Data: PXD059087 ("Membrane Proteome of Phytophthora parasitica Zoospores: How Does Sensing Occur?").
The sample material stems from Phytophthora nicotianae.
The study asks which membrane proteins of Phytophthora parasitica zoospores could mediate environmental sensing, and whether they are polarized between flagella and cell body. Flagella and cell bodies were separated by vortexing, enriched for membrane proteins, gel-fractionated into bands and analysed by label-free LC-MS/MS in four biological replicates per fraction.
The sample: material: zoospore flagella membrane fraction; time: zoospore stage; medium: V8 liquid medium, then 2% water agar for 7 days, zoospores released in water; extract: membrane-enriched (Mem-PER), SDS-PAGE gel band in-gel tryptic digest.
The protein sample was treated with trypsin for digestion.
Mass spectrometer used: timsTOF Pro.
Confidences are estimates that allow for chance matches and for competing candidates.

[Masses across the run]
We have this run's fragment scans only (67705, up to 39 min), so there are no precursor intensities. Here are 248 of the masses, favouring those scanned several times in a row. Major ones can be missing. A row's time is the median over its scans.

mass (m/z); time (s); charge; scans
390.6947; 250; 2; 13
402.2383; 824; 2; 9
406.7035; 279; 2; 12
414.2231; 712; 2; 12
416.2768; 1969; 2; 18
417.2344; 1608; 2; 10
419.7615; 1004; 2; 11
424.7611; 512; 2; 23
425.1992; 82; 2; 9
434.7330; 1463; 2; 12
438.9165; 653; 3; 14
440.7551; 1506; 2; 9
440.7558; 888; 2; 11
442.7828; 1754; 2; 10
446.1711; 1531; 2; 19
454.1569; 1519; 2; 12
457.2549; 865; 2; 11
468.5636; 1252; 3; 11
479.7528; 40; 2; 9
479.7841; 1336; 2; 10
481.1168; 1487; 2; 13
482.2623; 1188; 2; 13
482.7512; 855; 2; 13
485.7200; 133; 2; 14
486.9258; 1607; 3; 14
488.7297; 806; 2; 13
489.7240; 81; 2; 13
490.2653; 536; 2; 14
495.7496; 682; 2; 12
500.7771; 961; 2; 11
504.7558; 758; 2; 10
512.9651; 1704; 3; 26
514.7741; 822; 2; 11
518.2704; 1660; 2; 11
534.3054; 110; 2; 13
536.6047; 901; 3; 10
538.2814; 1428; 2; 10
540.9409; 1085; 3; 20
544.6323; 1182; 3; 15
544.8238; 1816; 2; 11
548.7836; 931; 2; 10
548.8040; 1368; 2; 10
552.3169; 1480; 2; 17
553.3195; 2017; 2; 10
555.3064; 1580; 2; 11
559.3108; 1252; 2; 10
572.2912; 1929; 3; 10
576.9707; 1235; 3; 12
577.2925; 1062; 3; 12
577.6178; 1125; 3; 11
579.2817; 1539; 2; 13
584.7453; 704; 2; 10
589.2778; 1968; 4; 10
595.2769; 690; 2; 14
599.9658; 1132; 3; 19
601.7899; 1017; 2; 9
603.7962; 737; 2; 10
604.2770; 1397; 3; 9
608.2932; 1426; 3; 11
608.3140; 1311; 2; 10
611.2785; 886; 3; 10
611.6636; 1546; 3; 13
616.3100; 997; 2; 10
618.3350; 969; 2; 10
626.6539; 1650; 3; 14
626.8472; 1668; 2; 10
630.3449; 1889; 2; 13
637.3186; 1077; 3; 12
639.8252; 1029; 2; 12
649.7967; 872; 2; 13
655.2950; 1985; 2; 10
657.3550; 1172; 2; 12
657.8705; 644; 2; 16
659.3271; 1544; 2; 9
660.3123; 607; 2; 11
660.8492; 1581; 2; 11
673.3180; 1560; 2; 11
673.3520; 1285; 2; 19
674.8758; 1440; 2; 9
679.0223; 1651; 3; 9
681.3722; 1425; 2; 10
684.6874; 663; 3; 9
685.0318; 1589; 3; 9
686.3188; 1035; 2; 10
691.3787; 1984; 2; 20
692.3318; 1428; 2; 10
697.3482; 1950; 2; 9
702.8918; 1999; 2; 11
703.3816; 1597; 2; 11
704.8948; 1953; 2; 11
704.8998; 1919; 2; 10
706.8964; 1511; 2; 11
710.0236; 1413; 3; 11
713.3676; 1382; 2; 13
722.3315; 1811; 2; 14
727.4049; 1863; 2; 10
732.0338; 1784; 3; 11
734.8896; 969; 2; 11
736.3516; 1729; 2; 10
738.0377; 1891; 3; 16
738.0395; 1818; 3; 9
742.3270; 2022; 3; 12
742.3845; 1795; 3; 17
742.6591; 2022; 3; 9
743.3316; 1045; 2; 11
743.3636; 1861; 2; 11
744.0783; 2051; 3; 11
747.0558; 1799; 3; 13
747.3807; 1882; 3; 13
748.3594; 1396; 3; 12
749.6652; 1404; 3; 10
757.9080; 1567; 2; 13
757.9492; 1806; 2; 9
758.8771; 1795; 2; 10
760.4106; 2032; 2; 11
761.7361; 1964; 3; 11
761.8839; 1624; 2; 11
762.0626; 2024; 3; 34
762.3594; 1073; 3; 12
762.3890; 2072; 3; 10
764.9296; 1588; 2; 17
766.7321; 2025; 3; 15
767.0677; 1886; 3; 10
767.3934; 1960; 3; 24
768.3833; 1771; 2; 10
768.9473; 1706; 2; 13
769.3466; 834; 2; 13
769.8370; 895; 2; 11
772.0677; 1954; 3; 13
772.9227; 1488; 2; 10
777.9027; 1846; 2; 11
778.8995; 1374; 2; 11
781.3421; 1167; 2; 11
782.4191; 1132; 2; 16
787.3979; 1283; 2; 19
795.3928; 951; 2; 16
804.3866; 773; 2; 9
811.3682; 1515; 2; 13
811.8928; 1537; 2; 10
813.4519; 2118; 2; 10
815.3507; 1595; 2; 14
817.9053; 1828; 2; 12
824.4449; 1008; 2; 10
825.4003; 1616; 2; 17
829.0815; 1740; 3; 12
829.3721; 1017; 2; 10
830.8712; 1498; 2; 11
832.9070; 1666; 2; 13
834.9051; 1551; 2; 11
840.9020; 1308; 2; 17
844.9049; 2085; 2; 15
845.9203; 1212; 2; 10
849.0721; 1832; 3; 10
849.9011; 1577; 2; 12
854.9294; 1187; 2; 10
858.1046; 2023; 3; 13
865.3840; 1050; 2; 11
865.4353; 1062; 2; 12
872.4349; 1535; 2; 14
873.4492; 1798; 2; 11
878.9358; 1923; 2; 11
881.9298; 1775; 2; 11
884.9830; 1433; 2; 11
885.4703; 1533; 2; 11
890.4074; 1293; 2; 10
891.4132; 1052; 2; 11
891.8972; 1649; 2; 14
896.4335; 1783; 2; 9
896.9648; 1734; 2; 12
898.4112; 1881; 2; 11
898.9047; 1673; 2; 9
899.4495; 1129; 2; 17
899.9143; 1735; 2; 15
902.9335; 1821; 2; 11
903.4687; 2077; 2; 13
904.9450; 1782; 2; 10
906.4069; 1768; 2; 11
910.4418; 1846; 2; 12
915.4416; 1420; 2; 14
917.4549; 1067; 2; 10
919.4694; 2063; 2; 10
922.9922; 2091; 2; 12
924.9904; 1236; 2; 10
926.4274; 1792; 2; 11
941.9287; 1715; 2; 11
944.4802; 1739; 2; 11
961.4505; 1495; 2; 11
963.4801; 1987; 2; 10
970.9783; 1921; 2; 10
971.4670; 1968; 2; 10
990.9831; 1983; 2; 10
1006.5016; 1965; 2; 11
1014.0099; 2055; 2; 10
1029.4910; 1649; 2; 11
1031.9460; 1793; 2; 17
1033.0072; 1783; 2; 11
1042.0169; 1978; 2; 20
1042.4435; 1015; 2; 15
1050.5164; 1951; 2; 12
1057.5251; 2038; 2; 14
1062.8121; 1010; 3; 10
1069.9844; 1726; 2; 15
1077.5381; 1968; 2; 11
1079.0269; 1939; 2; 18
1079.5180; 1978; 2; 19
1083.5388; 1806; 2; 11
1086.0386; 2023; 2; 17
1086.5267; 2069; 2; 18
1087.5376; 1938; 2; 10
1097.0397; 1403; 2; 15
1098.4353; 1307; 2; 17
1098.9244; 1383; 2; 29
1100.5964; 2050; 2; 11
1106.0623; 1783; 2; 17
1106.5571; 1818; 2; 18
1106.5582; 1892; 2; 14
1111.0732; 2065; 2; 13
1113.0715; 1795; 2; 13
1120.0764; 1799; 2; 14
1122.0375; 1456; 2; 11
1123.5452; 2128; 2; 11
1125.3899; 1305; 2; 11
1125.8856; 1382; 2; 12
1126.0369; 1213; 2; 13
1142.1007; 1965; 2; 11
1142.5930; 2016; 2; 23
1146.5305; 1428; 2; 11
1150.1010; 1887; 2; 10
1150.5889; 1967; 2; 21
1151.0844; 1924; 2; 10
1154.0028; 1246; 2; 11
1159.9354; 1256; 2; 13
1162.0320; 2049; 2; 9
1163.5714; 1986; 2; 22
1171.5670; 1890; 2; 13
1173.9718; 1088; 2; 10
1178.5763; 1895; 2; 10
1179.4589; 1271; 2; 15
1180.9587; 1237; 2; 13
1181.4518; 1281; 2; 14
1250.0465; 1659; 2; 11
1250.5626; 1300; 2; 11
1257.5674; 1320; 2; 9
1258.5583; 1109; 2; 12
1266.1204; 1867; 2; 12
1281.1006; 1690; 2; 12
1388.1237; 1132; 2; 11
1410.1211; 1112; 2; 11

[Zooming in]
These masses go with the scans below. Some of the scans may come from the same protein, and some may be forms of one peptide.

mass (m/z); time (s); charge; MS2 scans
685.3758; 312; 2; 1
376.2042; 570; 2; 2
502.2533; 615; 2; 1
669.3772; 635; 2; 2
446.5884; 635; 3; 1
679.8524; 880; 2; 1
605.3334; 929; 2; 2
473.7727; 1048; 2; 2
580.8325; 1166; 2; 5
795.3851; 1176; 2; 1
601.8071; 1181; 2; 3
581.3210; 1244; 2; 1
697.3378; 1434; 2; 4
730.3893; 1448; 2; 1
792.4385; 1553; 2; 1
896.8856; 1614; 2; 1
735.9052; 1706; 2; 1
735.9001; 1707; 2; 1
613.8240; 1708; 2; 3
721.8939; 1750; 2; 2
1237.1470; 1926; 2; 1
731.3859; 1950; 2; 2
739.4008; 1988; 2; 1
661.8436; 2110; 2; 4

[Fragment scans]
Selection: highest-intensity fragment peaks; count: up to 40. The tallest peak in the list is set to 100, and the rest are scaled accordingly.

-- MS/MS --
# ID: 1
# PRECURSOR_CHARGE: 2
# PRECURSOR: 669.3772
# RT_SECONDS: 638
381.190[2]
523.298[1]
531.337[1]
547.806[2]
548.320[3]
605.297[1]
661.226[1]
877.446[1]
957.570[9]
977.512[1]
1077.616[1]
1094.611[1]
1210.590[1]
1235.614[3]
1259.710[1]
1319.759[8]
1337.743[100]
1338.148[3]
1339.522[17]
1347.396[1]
Rank 1: KDHPIATVDTLK - 0.90
Source protein: Eukaryotic translation initiation factor 2-alpha kinase 4 (AM588_10007960, A0A0W8DKG6)
Explained peaks:
m/z 957.57: y9
m/z 1094.61: y10
m/z 547.81: y10++
m/z 381.19: b3
m/z 977.51: b9
m/z 1077.62: y10-NH3
m/z 1337.74: parent

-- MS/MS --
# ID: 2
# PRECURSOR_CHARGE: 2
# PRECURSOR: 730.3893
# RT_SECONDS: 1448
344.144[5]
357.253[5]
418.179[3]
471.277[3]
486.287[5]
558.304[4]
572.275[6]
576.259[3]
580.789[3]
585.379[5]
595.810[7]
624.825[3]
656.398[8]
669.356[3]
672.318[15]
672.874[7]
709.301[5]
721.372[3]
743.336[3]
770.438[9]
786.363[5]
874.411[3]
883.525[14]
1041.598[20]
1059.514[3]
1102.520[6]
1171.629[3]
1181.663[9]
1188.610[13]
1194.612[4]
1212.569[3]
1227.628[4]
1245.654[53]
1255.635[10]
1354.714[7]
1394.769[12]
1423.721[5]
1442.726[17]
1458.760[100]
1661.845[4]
Rank 1: NVGM[Oxidation]GTLNAVEPLK with an M+1 precursor - 0.99
Source protein: Ubiquinone biosynthesis monooxygenase COQ6, mitochondrial (L917_11862, W2KVG6)
Explained peaks:
m/z 357.25: y3
m/z 486.29: y4
m/z 656.40: y6
m/z 770.44: y7
m/z 883.53: y8
m/z 1041.60: y10
m/z 1188.61: y11
m/z 1245.65: y12
m/z 672.87: y13++
m/z 418.18: b4
m/z 874.41: b9
m/z 1102.52: b11
m/z 1227.63: y12-H2O
m/z 721.37: parent-NH3++
m/z 1458.76: parent

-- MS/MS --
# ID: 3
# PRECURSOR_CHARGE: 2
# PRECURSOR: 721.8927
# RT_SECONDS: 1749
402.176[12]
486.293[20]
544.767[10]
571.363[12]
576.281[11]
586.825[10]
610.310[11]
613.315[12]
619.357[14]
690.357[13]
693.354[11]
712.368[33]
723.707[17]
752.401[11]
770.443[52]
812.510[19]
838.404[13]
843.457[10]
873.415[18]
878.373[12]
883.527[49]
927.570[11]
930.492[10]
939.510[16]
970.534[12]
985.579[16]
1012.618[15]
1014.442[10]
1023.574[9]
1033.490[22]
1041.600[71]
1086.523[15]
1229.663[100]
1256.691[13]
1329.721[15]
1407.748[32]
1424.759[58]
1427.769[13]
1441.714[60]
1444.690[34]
Rank 1: NVGMGTLNAVEPLK - 0.99
Source protein: Ubiquinone biosynthesis monooxygenase COQ6, mitochondrial (L917_11862, W2KVG6)
Explained peaks:
m/z 486.29: y4
m/z 770.44: y7
m/z 883.53: y8
m/z 1041.60: y10
m/z 586.83: y11++
m/z 1229.66: y12
m/z 402.18: b4
m/z 1086.52: b11
m/z 1023.57: y10-H2O

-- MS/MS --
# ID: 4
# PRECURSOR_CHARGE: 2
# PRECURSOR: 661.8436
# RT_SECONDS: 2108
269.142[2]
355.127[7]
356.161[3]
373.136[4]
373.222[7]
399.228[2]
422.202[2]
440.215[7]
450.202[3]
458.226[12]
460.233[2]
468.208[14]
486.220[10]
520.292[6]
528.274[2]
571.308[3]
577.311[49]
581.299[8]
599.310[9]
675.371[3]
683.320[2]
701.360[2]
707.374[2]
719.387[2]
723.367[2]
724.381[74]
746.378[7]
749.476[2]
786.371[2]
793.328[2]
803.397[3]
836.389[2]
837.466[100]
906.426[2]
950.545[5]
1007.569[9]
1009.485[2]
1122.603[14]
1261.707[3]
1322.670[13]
Rank 1: EADGILFGFPTR - 0.99
Source protein: Eukaryotic translation initiation factor 2-alpha kinase 4 (AM588_10007960, A0A0W8DKG6)
Explained peaks:
m/z 373.22: y3
m/z 520.29: y4
m/z 577.31: y5
m/z 724.38: y6
m/z 837.47: y7
m/z 950.55: y8
m/z 1007.57: y9
m/z 1122.60: y10
m/z 373.14: b4
m/z 486.22: b5
m/z 599.31: b6
m/z 746.38: b7
m/z 803.40: b8
m/z 355.13: b4-H2O
m/z 468.21: b5-H2O
m/z 581.30: b6-H2O
m/z 458.23: a5
m/z 571.31: a6
m/z 399.23: int DGIL

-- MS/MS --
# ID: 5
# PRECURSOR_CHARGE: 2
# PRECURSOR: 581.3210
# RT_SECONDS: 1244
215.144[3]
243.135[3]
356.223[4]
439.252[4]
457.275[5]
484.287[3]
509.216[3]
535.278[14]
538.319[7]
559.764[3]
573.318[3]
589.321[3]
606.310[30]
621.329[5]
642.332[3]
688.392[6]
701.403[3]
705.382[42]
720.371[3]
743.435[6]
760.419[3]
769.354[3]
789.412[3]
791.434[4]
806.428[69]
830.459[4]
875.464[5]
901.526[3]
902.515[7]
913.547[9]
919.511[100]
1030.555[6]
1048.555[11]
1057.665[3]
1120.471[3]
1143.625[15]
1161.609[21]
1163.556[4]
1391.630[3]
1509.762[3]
Rank 1: LELTVATTQ[Deamidated]GK - 0.90
Source protein: Eukaryotic translation initiation factor 2-alpha kinase 4 (AM588_10007960, A0A0W8DKG6)
Explained peaks:
m/z 535.28: y5
m/z 606.31: y6
m/z 705.38: y7
m/z 806.43: y8
m/z 919.51: y9
m/z 1048.56: y10
m/z 243.14: b2
m/z 356.22: b3
m/z 789.41: y8-NH3
m/z 1030.56: y10-H2O
m/z 439.25: b4-H2O
m/z 538.32: b5-H2O

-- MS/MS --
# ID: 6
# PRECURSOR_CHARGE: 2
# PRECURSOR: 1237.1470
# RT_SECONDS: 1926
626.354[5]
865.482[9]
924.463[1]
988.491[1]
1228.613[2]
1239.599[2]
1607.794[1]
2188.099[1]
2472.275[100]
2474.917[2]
Rank 1: NVAVIEPAAPPVAPSVEEDSPDLR with an M+1 precursor - 0.60
Source protein: Ubiquinone biosynthesis monooxygenase COQ6, mitochondrial (L917_11862, W2KVG6), if the peptide is right
Explained peaks:
m/z 1607.79: y15
m/z 988.49: y19++
m/z 2188.10: y21
m/z 626.35: b6
m/z 865.48: b9
m/z 2472.28: parent

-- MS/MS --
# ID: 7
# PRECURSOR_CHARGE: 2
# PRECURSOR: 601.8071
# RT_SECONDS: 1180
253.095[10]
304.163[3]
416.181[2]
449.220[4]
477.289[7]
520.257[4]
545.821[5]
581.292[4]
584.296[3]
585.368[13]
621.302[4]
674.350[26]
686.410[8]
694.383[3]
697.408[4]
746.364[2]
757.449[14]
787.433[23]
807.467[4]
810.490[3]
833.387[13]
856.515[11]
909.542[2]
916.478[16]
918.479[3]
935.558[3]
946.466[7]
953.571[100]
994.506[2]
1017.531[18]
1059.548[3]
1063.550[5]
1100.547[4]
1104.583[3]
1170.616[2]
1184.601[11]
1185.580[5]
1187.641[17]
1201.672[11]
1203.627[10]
Rank 1: NATELAALDER - 0.99
Source protein: PCI domain-containing protein (L915_03405, W2HE69)
Explained peaks:
m/z 304.16: y2
m/z 674.35: y6
m/z 787.43: y7
m/z 916.48: y8
m/z 1017.53: y9
m/z 416.18: b4

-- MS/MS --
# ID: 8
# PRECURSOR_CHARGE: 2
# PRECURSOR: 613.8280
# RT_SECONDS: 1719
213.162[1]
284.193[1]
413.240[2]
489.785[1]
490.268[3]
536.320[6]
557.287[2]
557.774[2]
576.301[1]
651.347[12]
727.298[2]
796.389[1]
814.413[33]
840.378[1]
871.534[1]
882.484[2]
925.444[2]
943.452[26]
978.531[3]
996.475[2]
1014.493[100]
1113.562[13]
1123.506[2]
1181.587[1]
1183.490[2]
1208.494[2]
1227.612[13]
Rank 1: IVAEYDTFIR - 0.99
Source protein: choline-phosphate cytidylyltransferase (AM588_10009295, A0A0W8DKR6)
Explained peaks:
m/z 536.32: y4
m/z 651.35: y5
m/z 814.41: y6
m/z 943.45: y7
m/z 1014.49: y8
m/z 1113.56: y9
m/z 557.29: y9++
m/z 213.16: b2
m/z 284.19: b3
m/z 413.24: b4
m/z 576.30: b5
m/z 796.39: y6-H2O
m/z 925.44: y7-H2O
m/z 996.48: y8-H2O

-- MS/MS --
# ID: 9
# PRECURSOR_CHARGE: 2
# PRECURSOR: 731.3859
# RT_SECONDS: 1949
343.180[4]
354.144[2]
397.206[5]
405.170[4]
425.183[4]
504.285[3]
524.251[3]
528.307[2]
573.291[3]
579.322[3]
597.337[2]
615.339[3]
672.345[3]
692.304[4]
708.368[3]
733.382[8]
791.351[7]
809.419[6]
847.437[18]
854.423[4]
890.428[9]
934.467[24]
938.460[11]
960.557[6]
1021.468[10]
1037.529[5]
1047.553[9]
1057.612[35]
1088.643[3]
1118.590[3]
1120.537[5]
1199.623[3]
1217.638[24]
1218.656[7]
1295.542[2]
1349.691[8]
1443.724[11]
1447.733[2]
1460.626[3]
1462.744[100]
Rank 1: ELTALSPEEFVAR - 0.90
Source protein: Ubiquinone biosynthesis monooxygenase COQ6, mitochondrial (L917_11862, W2KVG6)
Explained peaks:
m/z 847.44: y7
m/z 934.47: y8
m/z 1047.55: y9
m/z 1118.59: y10
m/z 528.31: b5
m/z 615.34: b6
m/z 397.21: b4-H2O

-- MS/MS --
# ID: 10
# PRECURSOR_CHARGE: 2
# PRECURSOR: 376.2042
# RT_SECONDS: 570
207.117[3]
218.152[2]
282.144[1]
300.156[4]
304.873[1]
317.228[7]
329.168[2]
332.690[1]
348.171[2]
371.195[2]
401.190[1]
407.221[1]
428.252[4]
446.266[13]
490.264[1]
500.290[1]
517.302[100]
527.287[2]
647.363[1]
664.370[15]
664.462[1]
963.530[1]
Rank 1: SFAEVAK - 0.99
Source protein: Eukaryotic translation initiation factor 2-alpha kinase 4 (AM588_10007960, A0A0W8DKG6)
Explained peaks:
m/z 218.15: y2
m/z 446.27: y4
m/z 517.30: y5
m/z 664.37: y6
m/z 332.69: y6++
m/z 428.25: y4-H2O
m/z 207.12: a2
m/z 300.16: int AEV
m/z 371.20: int AEVA

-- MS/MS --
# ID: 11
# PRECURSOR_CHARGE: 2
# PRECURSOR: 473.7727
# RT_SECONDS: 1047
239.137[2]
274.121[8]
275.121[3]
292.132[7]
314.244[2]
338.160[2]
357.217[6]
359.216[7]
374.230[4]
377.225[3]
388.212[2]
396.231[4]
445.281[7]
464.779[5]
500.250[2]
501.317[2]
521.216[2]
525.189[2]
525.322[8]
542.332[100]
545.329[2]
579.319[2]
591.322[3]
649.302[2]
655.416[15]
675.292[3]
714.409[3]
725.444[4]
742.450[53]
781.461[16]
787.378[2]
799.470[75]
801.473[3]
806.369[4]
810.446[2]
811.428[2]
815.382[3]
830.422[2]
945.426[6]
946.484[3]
Rank 1: FGSLPAQVK - 0.99
Source protein: Eukaryotic translation initiation factor 2-alpha kinase 4 (AM588_10007960, A0A0W8DKG6)
Explained peaks:
m/z 445.28: y4
m/z 542.33: y5
m/z 655.42: y6
m/z 742.45: y7
m/z 799.47: y8
m/z 292.13: b3
m/z 357.22: y3-NH3
m/z 781.46: y8-H2O
m/z 274.12: b3-H2O

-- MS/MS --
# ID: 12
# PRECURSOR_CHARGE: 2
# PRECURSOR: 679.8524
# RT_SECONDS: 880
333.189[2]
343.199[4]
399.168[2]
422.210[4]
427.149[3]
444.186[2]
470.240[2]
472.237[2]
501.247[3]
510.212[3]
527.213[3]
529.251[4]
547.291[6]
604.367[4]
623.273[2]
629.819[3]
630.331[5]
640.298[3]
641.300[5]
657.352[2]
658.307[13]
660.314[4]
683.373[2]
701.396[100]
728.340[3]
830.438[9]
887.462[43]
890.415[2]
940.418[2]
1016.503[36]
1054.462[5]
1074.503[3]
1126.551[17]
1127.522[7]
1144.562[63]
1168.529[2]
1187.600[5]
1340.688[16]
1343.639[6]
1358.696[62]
Rank 1: TLQEGEPGTLTGR - 0.99
Source protein: choline-phosphate cytidylyltransferase (AM588_10009295, A0A0W8DKR6)
Explained peaks:
m/z 333.19: y3
m/z 701.40: y7
m/z 830.44: y8
m/z 887.46: y9
m/z 1016.50: y10
m/z 1144.56: y11
m/z 343.20: b3
m/z 472.24: b4
m/z 658.31: b6
m/z 1126.55: y11-H2O
m/z 640.30: b6-H2O
m/z 1358.70: parent

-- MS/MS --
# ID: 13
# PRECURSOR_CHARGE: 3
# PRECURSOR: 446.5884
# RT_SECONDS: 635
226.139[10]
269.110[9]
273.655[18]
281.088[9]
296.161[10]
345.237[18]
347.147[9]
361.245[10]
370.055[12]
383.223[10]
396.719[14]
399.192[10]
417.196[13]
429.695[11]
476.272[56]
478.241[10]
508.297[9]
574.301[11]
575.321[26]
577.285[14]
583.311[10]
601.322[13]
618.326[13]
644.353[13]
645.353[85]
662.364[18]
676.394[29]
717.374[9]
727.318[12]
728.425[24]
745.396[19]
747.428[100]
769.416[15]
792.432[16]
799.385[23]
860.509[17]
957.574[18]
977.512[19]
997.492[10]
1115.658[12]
Rank 1: KDHPIATVDTLK - 0.99
Source protein: Eukaryotic translation initiation factor 2-alpha kinase 4 (AM588_10007960, A0A0W8DKG6)
Explained peaks:
m/z 361.25: y3
m/z 476.27: y4
m/z 676.39: y6
m/z 747.43: y7
m/z 860.51: y8
m/z 957.57: y9
m/z 478.24: b4
m/z 662.36: b6
m/z 977.51: b9
m/z 574.30: b5-NH3
m/z 644.35: b6-H2O
m/z 745.40: b7-H2O
m/z 417.20: int TVDT

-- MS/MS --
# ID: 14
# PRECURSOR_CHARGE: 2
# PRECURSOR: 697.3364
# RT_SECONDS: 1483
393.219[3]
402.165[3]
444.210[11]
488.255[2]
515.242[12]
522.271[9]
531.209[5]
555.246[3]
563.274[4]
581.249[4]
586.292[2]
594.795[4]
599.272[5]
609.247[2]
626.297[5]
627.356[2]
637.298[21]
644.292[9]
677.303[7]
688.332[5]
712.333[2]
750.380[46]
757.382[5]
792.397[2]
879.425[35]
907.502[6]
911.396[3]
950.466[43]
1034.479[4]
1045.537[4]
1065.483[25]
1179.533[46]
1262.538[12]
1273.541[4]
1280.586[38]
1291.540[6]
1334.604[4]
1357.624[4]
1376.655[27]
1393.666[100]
Rank 1: ITNDAELDEAFR - 0.99
Source protein: UBA domain-containing protein (L917_07430, W2LBA6)
Explained peaks:
m/z 393.22: y3
m/z 522.27: y4
m/z 637.30: y5
m/z 750.38: y6
m/z 879.43: y7
m/z 950.47: y8
m/z 1065.48: y9
m/z 1179.53: y10
m/z 1280.59: y11
m/z 444.21: b4
m/z 515.24: b5
m/z 644.29: b6
m/z 757.38: b7
m/z 688.33: parent-H2O++
m/z 1393.67: parent
m/z 402.17: int TNDA

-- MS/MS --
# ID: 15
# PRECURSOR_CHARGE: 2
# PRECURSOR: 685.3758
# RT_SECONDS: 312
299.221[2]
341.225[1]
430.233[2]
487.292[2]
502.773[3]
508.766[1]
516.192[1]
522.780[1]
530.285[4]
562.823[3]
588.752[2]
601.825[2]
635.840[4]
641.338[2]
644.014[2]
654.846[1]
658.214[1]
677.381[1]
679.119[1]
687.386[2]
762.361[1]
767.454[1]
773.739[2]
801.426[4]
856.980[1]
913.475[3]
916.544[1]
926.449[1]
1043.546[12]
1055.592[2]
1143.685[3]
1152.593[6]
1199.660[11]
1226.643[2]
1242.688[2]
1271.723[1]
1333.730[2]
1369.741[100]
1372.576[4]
Rank 1: VAGVIETNRPDAK - 0.85
Source protein: PCI domain-containing protein (L915_03405, W2HE69)
Explained peaks:
m/z 430.23: y4
m/z 801.43: y7
m/z 1043.55: y9
m/z 1199.66: y11
m/z 635.84: y12++
m/z 1152.59: b11
m/z 1369.74: parent

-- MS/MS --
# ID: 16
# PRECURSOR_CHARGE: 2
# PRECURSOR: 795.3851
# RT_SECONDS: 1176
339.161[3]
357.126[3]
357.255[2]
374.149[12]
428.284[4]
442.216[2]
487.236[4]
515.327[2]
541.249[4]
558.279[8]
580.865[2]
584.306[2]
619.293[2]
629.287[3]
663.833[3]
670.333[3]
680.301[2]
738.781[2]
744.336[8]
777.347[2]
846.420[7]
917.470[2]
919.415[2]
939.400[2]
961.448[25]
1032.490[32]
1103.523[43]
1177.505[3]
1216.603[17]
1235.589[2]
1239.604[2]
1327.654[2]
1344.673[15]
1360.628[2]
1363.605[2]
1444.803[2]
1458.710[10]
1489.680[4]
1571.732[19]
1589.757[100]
Rank 1: MNQLAADTDDSAPLK - 0.99
Source protein: Ubiquinone biosynthesis monooxygenase COQ6, mitochondrial (L917_11862, W2KVG6)
Explained peaks:
m/z 357.26: y3
m/z 428.28: y4
m/z 515.33: y5
m/z 846.42: y8
m/z 961.45: y9
m/z 1032.49: y10
m/z 1103.52: y11
m/z 1216.60: y12
m/z 1344.67: y13
m/z 1458.71: y14
m/z 374.15: b3
m/z 487.24: b4
m/z 558.28: b5
m/z 744.34: b7
m/z 1327.65: y13-NH3
m/z 663.83: y13-H2O++
m/z 357.13: b3-NH3
m/z 541.25: b5-NH3
m/z 1589.76: parent

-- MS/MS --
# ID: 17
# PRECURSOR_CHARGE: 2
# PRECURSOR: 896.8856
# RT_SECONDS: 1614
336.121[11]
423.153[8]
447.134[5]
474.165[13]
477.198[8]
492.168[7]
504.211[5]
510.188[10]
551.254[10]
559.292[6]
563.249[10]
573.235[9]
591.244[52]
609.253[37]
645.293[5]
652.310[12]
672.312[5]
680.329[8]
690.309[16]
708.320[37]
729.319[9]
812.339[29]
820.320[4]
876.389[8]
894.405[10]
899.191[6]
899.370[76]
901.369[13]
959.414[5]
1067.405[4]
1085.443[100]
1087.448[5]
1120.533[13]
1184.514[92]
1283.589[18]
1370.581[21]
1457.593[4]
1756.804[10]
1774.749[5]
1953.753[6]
Rank 1: DGYSSVVWSC[Carbamidomethyl]TADM[Oxidation]AK - 0.99
Source protein: Ubiquinone biosynthesis monooxygenase COQ6, mitochondrial (L917_11862, W2KVG6)
Explained peaks:
m/z 551.25: y5
m/z 652.31: y6
m/z 812.34: y7
m/z 899.37: y8
m/z 1085.44: y9
m/z 1184.51: y10
m/z 1283.59: y11
m/z 729.32: y13++
m/z 336.12: b3
m/z 423.15: b4
m/z 510.19: b5
m/z 609.25: b6
m/z 708.32: b7
m/z 894.41: b8
m/z 492.17: b5-H2O
m/z 591.24: b6-H2O
m/z 690.31: b7-H2O
m/z 876.39: b8-H2O
m/z 680.33: a7

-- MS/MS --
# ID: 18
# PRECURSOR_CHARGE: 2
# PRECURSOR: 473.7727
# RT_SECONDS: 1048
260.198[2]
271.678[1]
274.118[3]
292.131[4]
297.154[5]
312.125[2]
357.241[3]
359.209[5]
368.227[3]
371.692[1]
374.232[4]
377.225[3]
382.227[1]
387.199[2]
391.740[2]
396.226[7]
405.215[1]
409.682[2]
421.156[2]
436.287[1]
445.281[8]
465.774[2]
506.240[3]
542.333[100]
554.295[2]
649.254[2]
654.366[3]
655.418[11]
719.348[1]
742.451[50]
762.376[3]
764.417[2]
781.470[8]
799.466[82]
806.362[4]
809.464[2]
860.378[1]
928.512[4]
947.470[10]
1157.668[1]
The same precursor as scan 11 and at about the same time. The peaks in common include that scan's b3, y4, y5, y6, y7 and y8.
Rank 1: FGSLPAQVK - 0.99
Source protein: Eukaryotic translation initiation factor 2-alpha kinase 4 (AM588_10007960, A0A0W8DKG6)
Explained peaks:
m/z 445.28: y4
m/z 542.33: y5
m/z 655.42: y6
m/z 742.45: y7
m/z 799.47: y8
m/z 292.13: b3
m/z 405.22: b4
m/z 274.12: b3-H2O
m/z 396.23: int PAQV

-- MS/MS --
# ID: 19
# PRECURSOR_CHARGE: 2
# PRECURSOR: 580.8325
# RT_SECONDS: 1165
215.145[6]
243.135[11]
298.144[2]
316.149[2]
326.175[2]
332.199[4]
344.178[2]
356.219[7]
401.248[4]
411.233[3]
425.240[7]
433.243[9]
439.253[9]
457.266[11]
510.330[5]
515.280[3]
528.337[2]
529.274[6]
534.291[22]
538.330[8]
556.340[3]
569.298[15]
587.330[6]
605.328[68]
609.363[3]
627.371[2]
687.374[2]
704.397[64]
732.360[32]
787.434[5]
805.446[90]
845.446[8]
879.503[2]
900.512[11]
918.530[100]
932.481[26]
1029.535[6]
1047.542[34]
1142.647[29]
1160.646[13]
Against scan 5, the neutral mass is about 0.98 Da lighter. Shared peaks include that scan's b2 and b3. Shifted by that mass: scan 5's y5 to 534.29, y6 to 605.33, y7 to 704.40, y8 to 805.45, y9 to 918.53.
Rank 1: LELTVATTQGK - 0.99
Source protein: Eukaryotic translation initiation factor 2-alpha kinase 4 (AM588_10007960, A0A0W8DKG6)
Explained peaks:
m/z 433.24: y4
m/z 534.29: y5
m/z 605.33: y6
m/z 704.40: y7
m/z 805.45: y8
m/z 918.53: y9
m/z 243.14: b2
m/z 356.22: b3
m/z 457.27: b4
m/z 556.34: b5
m/z 627.37: b6
m/z 687.37: y7-NH3
m/z 787.43: y8-H2O
m/z 900.51: y9-H2O
m/z 515.28: y10-H2O++
m/z 439.25: b4-H2O
m/z 538.33: b5-H2O
m/z 609.36: b6-H2O

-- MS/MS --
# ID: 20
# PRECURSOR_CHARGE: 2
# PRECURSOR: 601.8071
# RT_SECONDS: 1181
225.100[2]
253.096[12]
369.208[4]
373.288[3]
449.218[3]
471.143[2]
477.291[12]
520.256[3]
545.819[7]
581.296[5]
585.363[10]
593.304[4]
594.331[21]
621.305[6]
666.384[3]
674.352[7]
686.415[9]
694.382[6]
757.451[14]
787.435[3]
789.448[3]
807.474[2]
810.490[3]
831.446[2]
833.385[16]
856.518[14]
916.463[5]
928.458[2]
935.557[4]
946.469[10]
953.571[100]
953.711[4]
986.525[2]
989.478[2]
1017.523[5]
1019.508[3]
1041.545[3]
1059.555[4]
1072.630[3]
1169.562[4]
Same precursor as scan 7 and at about the same time. Recurring here: that scan's y6, y7, y8 and y9.
Rank 1: NATELAALDER - 0.90
Source protein: PCI domain-containing protein (L915_03405, W2HE69)
Explained peaks:
m/z 674.35: y6
m/z 787.44: y7
m/z 916.46: y8
m/z 1017.52: y9

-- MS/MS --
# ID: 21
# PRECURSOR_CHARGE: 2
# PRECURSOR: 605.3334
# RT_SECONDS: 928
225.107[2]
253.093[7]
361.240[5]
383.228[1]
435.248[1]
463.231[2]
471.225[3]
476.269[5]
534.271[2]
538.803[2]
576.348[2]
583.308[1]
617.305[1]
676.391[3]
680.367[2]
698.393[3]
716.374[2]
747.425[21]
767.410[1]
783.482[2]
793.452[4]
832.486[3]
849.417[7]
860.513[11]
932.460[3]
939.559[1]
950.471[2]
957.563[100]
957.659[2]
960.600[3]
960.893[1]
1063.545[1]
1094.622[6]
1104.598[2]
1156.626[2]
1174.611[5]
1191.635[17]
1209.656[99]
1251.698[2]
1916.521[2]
Against scan 1, the neutral mass is about 128.09 Da lighter. The peaks in common include that scan's y9 and y10. Shifted by that mass: that scan's b9 to 849.42 (b8 here).
Rank 1: DHPIATVDTLK - 0.99
Source protein: Eukaryotic translation initiation factor 2-alpha kinase 4 (AM588_10007960, A0A0W8DKG6)
Explained peaks:
m/z 361.24: y3
m/z 476.27: y4
m/z 676.39: y6
m/z 747.43: y7
m/z 860.51: y8
m/z 957.56: y9
m/z 1094.62: y10
m/z 253.09: b2
m/z 463.23: b4
m/z 534.27: b5
m/z 849.42: b8
m/z 950.47: b9
m/z 1063.55: b10
m/z 939.56: y9-H2O
m/z 538.80: y10-H2O++
m/z 617.31: b6-H2O
m/z 716.37: b7-H2O
m/z 932.46: b9-H2O
m/z 1209.66: parent
m/z 383.23: int PIAT

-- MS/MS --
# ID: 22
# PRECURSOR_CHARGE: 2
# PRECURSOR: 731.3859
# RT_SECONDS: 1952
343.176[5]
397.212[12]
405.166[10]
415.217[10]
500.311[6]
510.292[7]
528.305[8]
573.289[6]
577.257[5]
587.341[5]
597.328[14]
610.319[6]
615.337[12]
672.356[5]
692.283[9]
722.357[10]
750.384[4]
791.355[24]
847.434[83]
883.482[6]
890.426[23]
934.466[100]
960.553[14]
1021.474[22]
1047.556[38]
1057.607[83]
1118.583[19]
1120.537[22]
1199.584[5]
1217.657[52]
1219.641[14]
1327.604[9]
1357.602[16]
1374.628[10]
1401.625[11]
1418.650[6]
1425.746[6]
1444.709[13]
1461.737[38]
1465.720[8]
Same precursor as scan 9 and at about the same time. Recurring here: that scan's b5, b6, y7, y8, y9 and y10.
Rank 1: ELTALSPEEFVAR - 0.99
Source protein: Ubiquinone biosynthesis monooxygenase COQ6, mitochondrial (L917_11862, W2KVG6)
Explained peaks:
m/z 750.38: y6
m/z 847.43: y7
m/z 934.47: y8
m/z 1047.56: y9
m/z 1118.58: y10
m/z 1219.64: y11
m/z 610.32: y11++
m/z 415.22: b4
m/z 528.31: b5
m/z 615.34: b6
m/z 397.21: b4-H2O
m/z 510.29: b5-H2O
m/z 597.33: b6-H2O
m/z 500.31: a5
m/z 587.34: a6

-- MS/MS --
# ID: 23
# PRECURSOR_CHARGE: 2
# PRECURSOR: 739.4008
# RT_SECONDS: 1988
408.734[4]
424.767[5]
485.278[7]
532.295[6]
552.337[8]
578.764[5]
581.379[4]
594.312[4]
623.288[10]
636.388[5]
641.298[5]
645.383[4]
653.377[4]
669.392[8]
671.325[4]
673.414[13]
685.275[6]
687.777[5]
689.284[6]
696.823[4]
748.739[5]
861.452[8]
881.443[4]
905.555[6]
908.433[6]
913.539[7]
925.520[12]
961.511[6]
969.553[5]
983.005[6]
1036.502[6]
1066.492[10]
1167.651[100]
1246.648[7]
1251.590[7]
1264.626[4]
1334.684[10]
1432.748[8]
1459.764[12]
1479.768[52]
Rank 1: FYPTGPVALLPM[Oxidation]R - 0.90
Source protein: Ubiquinone biosynthesis monooxygenase COQ6, mitochondrial (L917_11862, W2KVG6)
Explained peaks:
m/z 532.30: y4
m/z 645.38: y5
m/z 969.55: y9
m/z 485.28: y9++
m/z 1167.65: y11
m/z 581.38: y5-CH4SO
m/z 905.56: y9-CH4SO

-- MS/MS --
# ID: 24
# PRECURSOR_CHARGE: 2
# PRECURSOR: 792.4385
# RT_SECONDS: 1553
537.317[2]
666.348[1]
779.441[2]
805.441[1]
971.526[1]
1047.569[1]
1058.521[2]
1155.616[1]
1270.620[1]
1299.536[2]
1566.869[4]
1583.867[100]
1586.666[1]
Compared with scan 19, this peptide measures about 423.21 Da heavier. Shared peaks include that scan's y8. Shifted by that mass: scan 19's b2 to 666.35 (b6 here), b3 to 779.44 (b7 here).
Rank 1: [Gln->pyro-Glu]-QPSKLELTVATTQGK - 0.60
Source protein: Eukaryotic translation initiation factor 2-alpha kinase 4 (AM588_10007960, A0A0W8DKG6), if the peptide is right
Explained peaks:
m/z 805.44: y8
m/z 1047.57: y10
m/z 666.35: b6
m/z 779.44: b7
m/z 1583.87: parent

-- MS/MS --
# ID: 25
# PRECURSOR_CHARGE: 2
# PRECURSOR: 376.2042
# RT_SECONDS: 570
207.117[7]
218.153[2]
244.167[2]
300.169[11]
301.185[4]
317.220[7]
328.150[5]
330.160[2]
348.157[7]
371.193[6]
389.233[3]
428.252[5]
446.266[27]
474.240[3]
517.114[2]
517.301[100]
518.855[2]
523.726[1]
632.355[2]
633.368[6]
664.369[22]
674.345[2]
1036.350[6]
Same precursor as scan 10 and at about the same time. The peaks in common include that scan's y2, y4, y5 and y6.
Rank 1: SFAEVAK - 0.99
Source protein: Eukaryotic translation initiation factor 2-alpha kinase 4 (AM588_10007960, A0A0W8DKG6)
Explained peaks:
m/z 218.15: y2
m/z 317.22: y3
m/z 446.27: y4
m/z 517.30: y5
m/z 664.37: y6
m/z 428.25: y4-H2O
m/z 207.12: a2
m/z 348.16: int FAE
m/z 371.19: int AEVA

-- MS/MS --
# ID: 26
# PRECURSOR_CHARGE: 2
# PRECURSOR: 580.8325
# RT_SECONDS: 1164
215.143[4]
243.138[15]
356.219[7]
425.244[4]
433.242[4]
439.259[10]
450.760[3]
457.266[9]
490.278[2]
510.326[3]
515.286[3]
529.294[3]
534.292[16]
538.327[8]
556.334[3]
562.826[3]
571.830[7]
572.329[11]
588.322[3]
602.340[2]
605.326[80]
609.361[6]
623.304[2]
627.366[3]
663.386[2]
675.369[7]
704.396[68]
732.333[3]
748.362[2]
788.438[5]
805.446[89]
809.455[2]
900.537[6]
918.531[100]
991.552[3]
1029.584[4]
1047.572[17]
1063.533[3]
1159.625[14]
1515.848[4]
Same precursor as scan 19 and at about the same time. The peaks in common include scan 19's b5, b6, y4, y5, y6, y7, y8 and y9.
Rank 1: LELTVATTQGK - 0.99
Source protein: Eukaryotic translation initiation factor 2-alpha kinase 4 (AM588_10007960, A0A0W8DKG6)
Explained peaks:
m/z 433.24: y4
m/z 534.29: y5
m/z 605.33: y6
m/z 704.40: y7
m/z 805.45: y8
m/z 918.53: y9
m/z 1047.57: y10
m/z 243.14: b2
m/z 356.22: b3
m/z 457.27: b4
m/z 556.33: b5
m/z 627.37: b6
m/z 450.76: y9-H2O++
m/z 515.29: y10-H2O++
m/z 439.26: b4-H2O
m/z 538.33: b5-H2O
m/z 609.36: b6-H2O
m/z 215.14: a2
m/z 571.83: parent-H2O++

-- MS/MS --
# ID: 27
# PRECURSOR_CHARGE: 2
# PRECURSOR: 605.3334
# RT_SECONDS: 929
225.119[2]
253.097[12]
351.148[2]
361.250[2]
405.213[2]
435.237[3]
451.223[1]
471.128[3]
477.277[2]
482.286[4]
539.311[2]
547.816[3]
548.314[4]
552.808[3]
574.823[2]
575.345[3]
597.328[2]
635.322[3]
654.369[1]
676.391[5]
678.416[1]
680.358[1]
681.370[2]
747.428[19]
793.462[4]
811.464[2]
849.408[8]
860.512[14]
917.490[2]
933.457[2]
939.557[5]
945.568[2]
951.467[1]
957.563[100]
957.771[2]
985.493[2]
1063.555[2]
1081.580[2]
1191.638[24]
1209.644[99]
The same precursor as scan 21 and at about the same time. Recurring here: that scan's b2, b8, b10, y3, y6, y7, y8 and y9.
Rank 1: DHPIATVDTLK - 0.99
Source protein: Eukaryotic translation initiation factor 2-alpha kinase 4 (AM588_10007960, A0A0W8DKG6)
Explained peaks:
m/z 361.25: y3
m/z 575.35: y5
m/z 676.39: y6
m/z 747.43: y7
m/z 860.51: y8
m/z 957.56: y9
m/z 547.82: y10++
m/z 253.10: b2
m/z 635.32: b6
m/z 849.41: b8
m/z 1063.56: b10
m/z 939.56: y9-H2O
m/z 539.31: y10-NH3++
m/z 597.33: int PIATVD

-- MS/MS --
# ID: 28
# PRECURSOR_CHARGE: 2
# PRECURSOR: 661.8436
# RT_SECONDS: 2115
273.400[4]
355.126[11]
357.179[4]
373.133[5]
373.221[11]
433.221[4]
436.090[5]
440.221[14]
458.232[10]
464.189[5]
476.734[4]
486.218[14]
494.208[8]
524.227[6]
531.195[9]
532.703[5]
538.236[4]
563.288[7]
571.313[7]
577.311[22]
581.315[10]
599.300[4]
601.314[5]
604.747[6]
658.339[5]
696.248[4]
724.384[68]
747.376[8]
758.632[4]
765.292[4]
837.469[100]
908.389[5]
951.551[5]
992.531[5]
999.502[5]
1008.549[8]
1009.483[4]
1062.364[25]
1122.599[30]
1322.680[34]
Same precursor as scan 4 and at about the same time. The peaks in common include that scan's b4, b5, b6, y3, y5, y6, y7 and y10.
Rank 1: EADGILFGFPTR - 0.99
Source protein: Eukaryotic translation initiation factor 2-alpha kinase 4 (AM588_10007960, A0A0W8DKG6)
Explained peaks:
m/z 373.22: y3
m/z 577.31: y5
m/z 724.38: y6
m/z 837.47: y7
m/z 1122.60: y10
m/z 373.13: b4
m/z 486.22: b5
m/z 599.30: b6
m/z 355.13: b4-H2O
m/z 571.31: a6
m/z 1322.68: parent
m/z 357.18: int ADGI

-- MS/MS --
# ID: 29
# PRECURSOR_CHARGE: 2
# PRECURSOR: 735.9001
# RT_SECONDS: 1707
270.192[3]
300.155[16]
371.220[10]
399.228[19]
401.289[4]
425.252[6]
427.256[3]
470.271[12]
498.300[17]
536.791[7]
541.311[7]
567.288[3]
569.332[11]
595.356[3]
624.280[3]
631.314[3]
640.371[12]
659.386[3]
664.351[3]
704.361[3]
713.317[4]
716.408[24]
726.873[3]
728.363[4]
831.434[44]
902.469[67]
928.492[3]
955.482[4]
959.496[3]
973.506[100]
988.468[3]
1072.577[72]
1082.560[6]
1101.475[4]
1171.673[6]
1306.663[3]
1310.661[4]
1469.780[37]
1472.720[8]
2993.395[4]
Rank 1: ADLVVAADGGNSIIR - 0.99
Source protein: Ubiquinone biosynthesis monooxygenase COQ6, mitochondrial (L917_11862, W2KVG6)
Explained peaks:
m/z 401.29: y3
m/z 659.39: y6
m/z 716.41: y7
m/z 831.43: y8
m/z 902.47: y9
m/z 973.51: y10
m/z 1072.58: y11
m/z 536.79: y11++
m/z 300.16: b3
m/z 399.23: b4
m/z 498.30: b5
m/z 569.33: b6
m/z 640.37: b7
m/z 270.19: y2-H2O
m/z 955.48: y10-H2O
m/z 427.26: int DLVV

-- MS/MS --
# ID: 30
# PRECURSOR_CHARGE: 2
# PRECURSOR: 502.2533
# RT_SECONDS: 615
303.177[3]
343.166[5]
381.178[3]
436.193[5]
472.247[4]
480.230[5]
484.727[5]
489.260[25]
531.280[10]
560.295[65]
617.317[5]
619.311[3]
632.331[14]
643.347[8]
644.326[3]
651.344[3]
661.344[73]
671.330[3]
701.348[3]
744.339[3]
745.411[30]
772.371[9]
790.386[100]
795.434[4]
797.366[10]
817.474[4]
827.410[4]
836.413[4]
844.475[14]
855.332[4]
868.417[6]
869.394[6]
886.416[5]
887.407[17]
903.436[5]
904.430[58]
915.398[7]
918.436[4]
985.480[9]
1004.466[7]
Rank 1: VNETAWQR - 0.99
Source protein: Ubiquinone biosynthesis monooxygenase COQ6, mitochondrial (L917_11862, W2KVG6)
Explained peaks:
m/z 303.18: y2
m/z 489.26: y3
m/z 560.30: y4
m/z 661.34: y5
m/z 790.39: y6
m/z 904.43: y7
m/z 343.17: b3
m/z 772.37: y6-H2O
m/z 886.42: y7-H2O
m/z 887.41: y7-NH3

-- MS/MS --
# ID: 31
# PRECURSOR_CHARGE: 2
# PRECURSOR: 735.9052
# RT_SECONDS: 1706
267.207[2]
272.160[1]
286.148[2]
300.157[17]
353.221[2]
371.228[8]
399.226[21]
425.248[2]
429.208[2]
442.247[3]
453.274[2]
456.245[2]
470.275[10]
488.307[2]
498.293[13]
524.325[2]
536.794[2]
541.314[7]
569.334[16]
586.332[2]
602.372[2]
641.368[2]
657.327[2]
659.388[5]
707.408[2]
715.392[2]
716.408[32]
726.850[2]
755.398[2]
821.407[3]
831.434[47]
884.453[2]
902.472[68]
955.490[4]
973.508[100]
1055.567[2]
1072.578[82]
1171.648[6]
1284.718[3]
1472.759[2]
Same precursor as scan 29 and at about the same time. The peaks in common include scan 29's b6, y6, y7, y8, y9, y10, y11 and y11++.
Rank 1: ADLVVAADGGNSIIR - 0.99
Source protein: Ubiquinone biosynthesis monooxygenase COQ6, mitochondrial (L917_11862, W2KVG6)
Explained peaks:
m/z 602.37: y5
m/z 659.39: y6
m/z 716.41: y7
m/z 831.43: y8
m/z 902.47: y9
m/z 973.51: y10
m/z 1072.58: y11
m/z 536.79: y11++
m/z 1171.65: y12
m/z 586.33: y12++
m/z 1284.72: y13
m/z 300.16: b3
m/z 399.23: b4
m/z 498.29: b5
m/z 569.33: b6
m/z 755.40: b8
m/z 641.37: y6-H2O
m/z 884.45: y9-H2O
m/z 955.49: y10-H2O
m/z 272.16: a3
m/z 371.23: a4

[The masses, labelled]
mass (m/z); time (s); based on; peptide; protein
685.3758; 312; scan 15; VAGVIETNRPDAK; PCI domain-containing protein (W2HE69)
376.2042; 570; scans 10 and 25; SFAEVAK; Eukaryotic translation initiation factor 2-alpha kinase 4 (A0A0W8DKG6)
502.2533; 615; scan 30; VNETAWQR; Ubiquinone biosynthesis monooxygenase COQ6, mitochondrial (W2KVG6)
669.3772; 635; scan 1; KDHPIATVDTLK; Eukaryotic translation initiation factor 2-alpha kinase 4 (A0A0W8DKG6)
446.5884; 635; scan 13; KDHPIATVDTLK; Eukaryotic translation initiation factor 2-alpha kinase 4 (A0A0W8DKG6)
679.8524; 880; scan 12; TLQEGEPGTLTGR; choline-phosphate cytidylyltransferase (A0A0W8DKR6)
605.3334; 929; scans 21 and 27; DHPIATVDTLK; Eukaryotic translation initiation factor 2-alpha kinase 4 (A0A0W8DKG6)
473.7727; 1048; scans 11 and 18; FGSLPAQVK; Eukaryotic translation initiation factor 2-alpha kinase 4 (A0A0W8DKG6)
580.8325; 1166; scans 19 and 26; LELTVATTQGK; Eukaryotic translation initiation factor 2-alpha kinase 4 (A0A0W8DKG6)
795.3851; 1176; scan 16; MNQLAADTDDSAPLK; Ubiquinone biosynthesis monooxygenase COQ6, mitochondrial (W2KVG6)
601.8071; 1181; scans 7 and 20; NATELAALDER; PCI domain-containing protein (W2HE69)
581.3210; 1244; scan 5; LELTVATTQ[Deamidated]GK; Eukaryotic translation initiation factor 2-alpha kinase 4 (A0A0W8DKG6)
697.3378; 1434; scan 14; ITNDAELDEAFR; UBA domain-containing protein (W2LBA6)
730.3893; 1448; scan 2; NVGM[Oxidation]GTLNAVEPLK with an M+1 precursor; Ubiquinone biosynthesis monooxygenase COQ6, mitochondrial (W2KVG6)
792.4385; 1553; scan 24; [Gln->pyro-Glu]-QPSKLELTVATTQGK (uncertain); Eukaryotic translation initiation factor 2-alpha kinase 4 (A0A0W8DKG6), if the peptide is right
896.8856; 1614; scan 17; DGYSSVVWSC[Carbamidomethyl]TADM[Oxidation]AK; Ubiquinone biosynthesis monooxygenase COQ6, mitochondrial (W2KVG6)
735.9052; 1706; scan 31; ADLVVAADGGNSIIR; Ubiquinone biosynthesis monooxygenase COQ6, mitochondrial (W2KVG6)
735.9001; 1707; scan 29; ADLVVAADGGNSIIR; Ubiquinone biosynthesis monooxygenase COQ6, mitochondrial (W2KVG6)
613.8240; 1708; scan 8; IVAEYDTFIR; choline-phosphate cytidylyltransferase (A0A0W8DKR6)
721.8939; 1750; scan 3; NVGMGTLNAVEPLK; Ubiquinone biosynthesis monooxygenase COQ6, mitochondrial (W2KVG6)
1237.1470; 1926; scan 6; NVAVIEPAAPPVAPSVEEDSPDLR with an M+1 precursor (uncertain); Ubiquinone biosynthesis monooxygenase COQ6, mitochondrial (W2KVG6), if the peptide is right
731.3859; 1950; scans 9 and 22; ELTALSPEEFVAR; Ubiquinone biosynthesis monooxygenase COQ6, mitochondrial (W2KVG6)
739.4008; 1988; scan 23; FYPTGPVALLPM[Oxidation]R; Ubiquinone biosynthesis monooxygenase COQ6, mitochondrial (W2KVG6)
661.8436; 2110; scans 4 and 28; EADGILFGFPTR; Eukaryotic translation initiation factor 2-alpha kinase 4 (A0A0W8DKG6)

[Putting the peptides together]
- Scans 1, 4, 5, 10, 11, 13, 18, 19, 21, 25, 26, 27 and 28: 6 peptides of Eukaryotic translation initiation factor 2-alpha kinase 4 (AM588_10007960, A0A0W8DKG6). These scans cover residues 57-89 and 216-233 of its 237 residues. Scan 24 may belong here too.
- Scans 2, 3, 9, 16, 17, 22, 23, 29, 30 and 31: 7 peptides of Ubiquinone biosynthesis monooxygenase COQ6, mitochondrial (L917_11862, W2KVG6). These scans cover residues 161-175, 207-221, 247-296 and 459-472 of its 482 residues. Scan 6 may belong here too.
- Scans 7, 15 and 20: 2 peptides of PCI domain-containing protein (L915_03405, W2HE69). These scans cover residues 104-114 and 377-389 of its 416 residues.
- Scans 8 and 12: 2 peptides of choline-phosphate cytidylyltransferase (AM588_10009295, A0A0W8DKR6). These scans cover residues 63-75 and 213-222 of its 274 residues.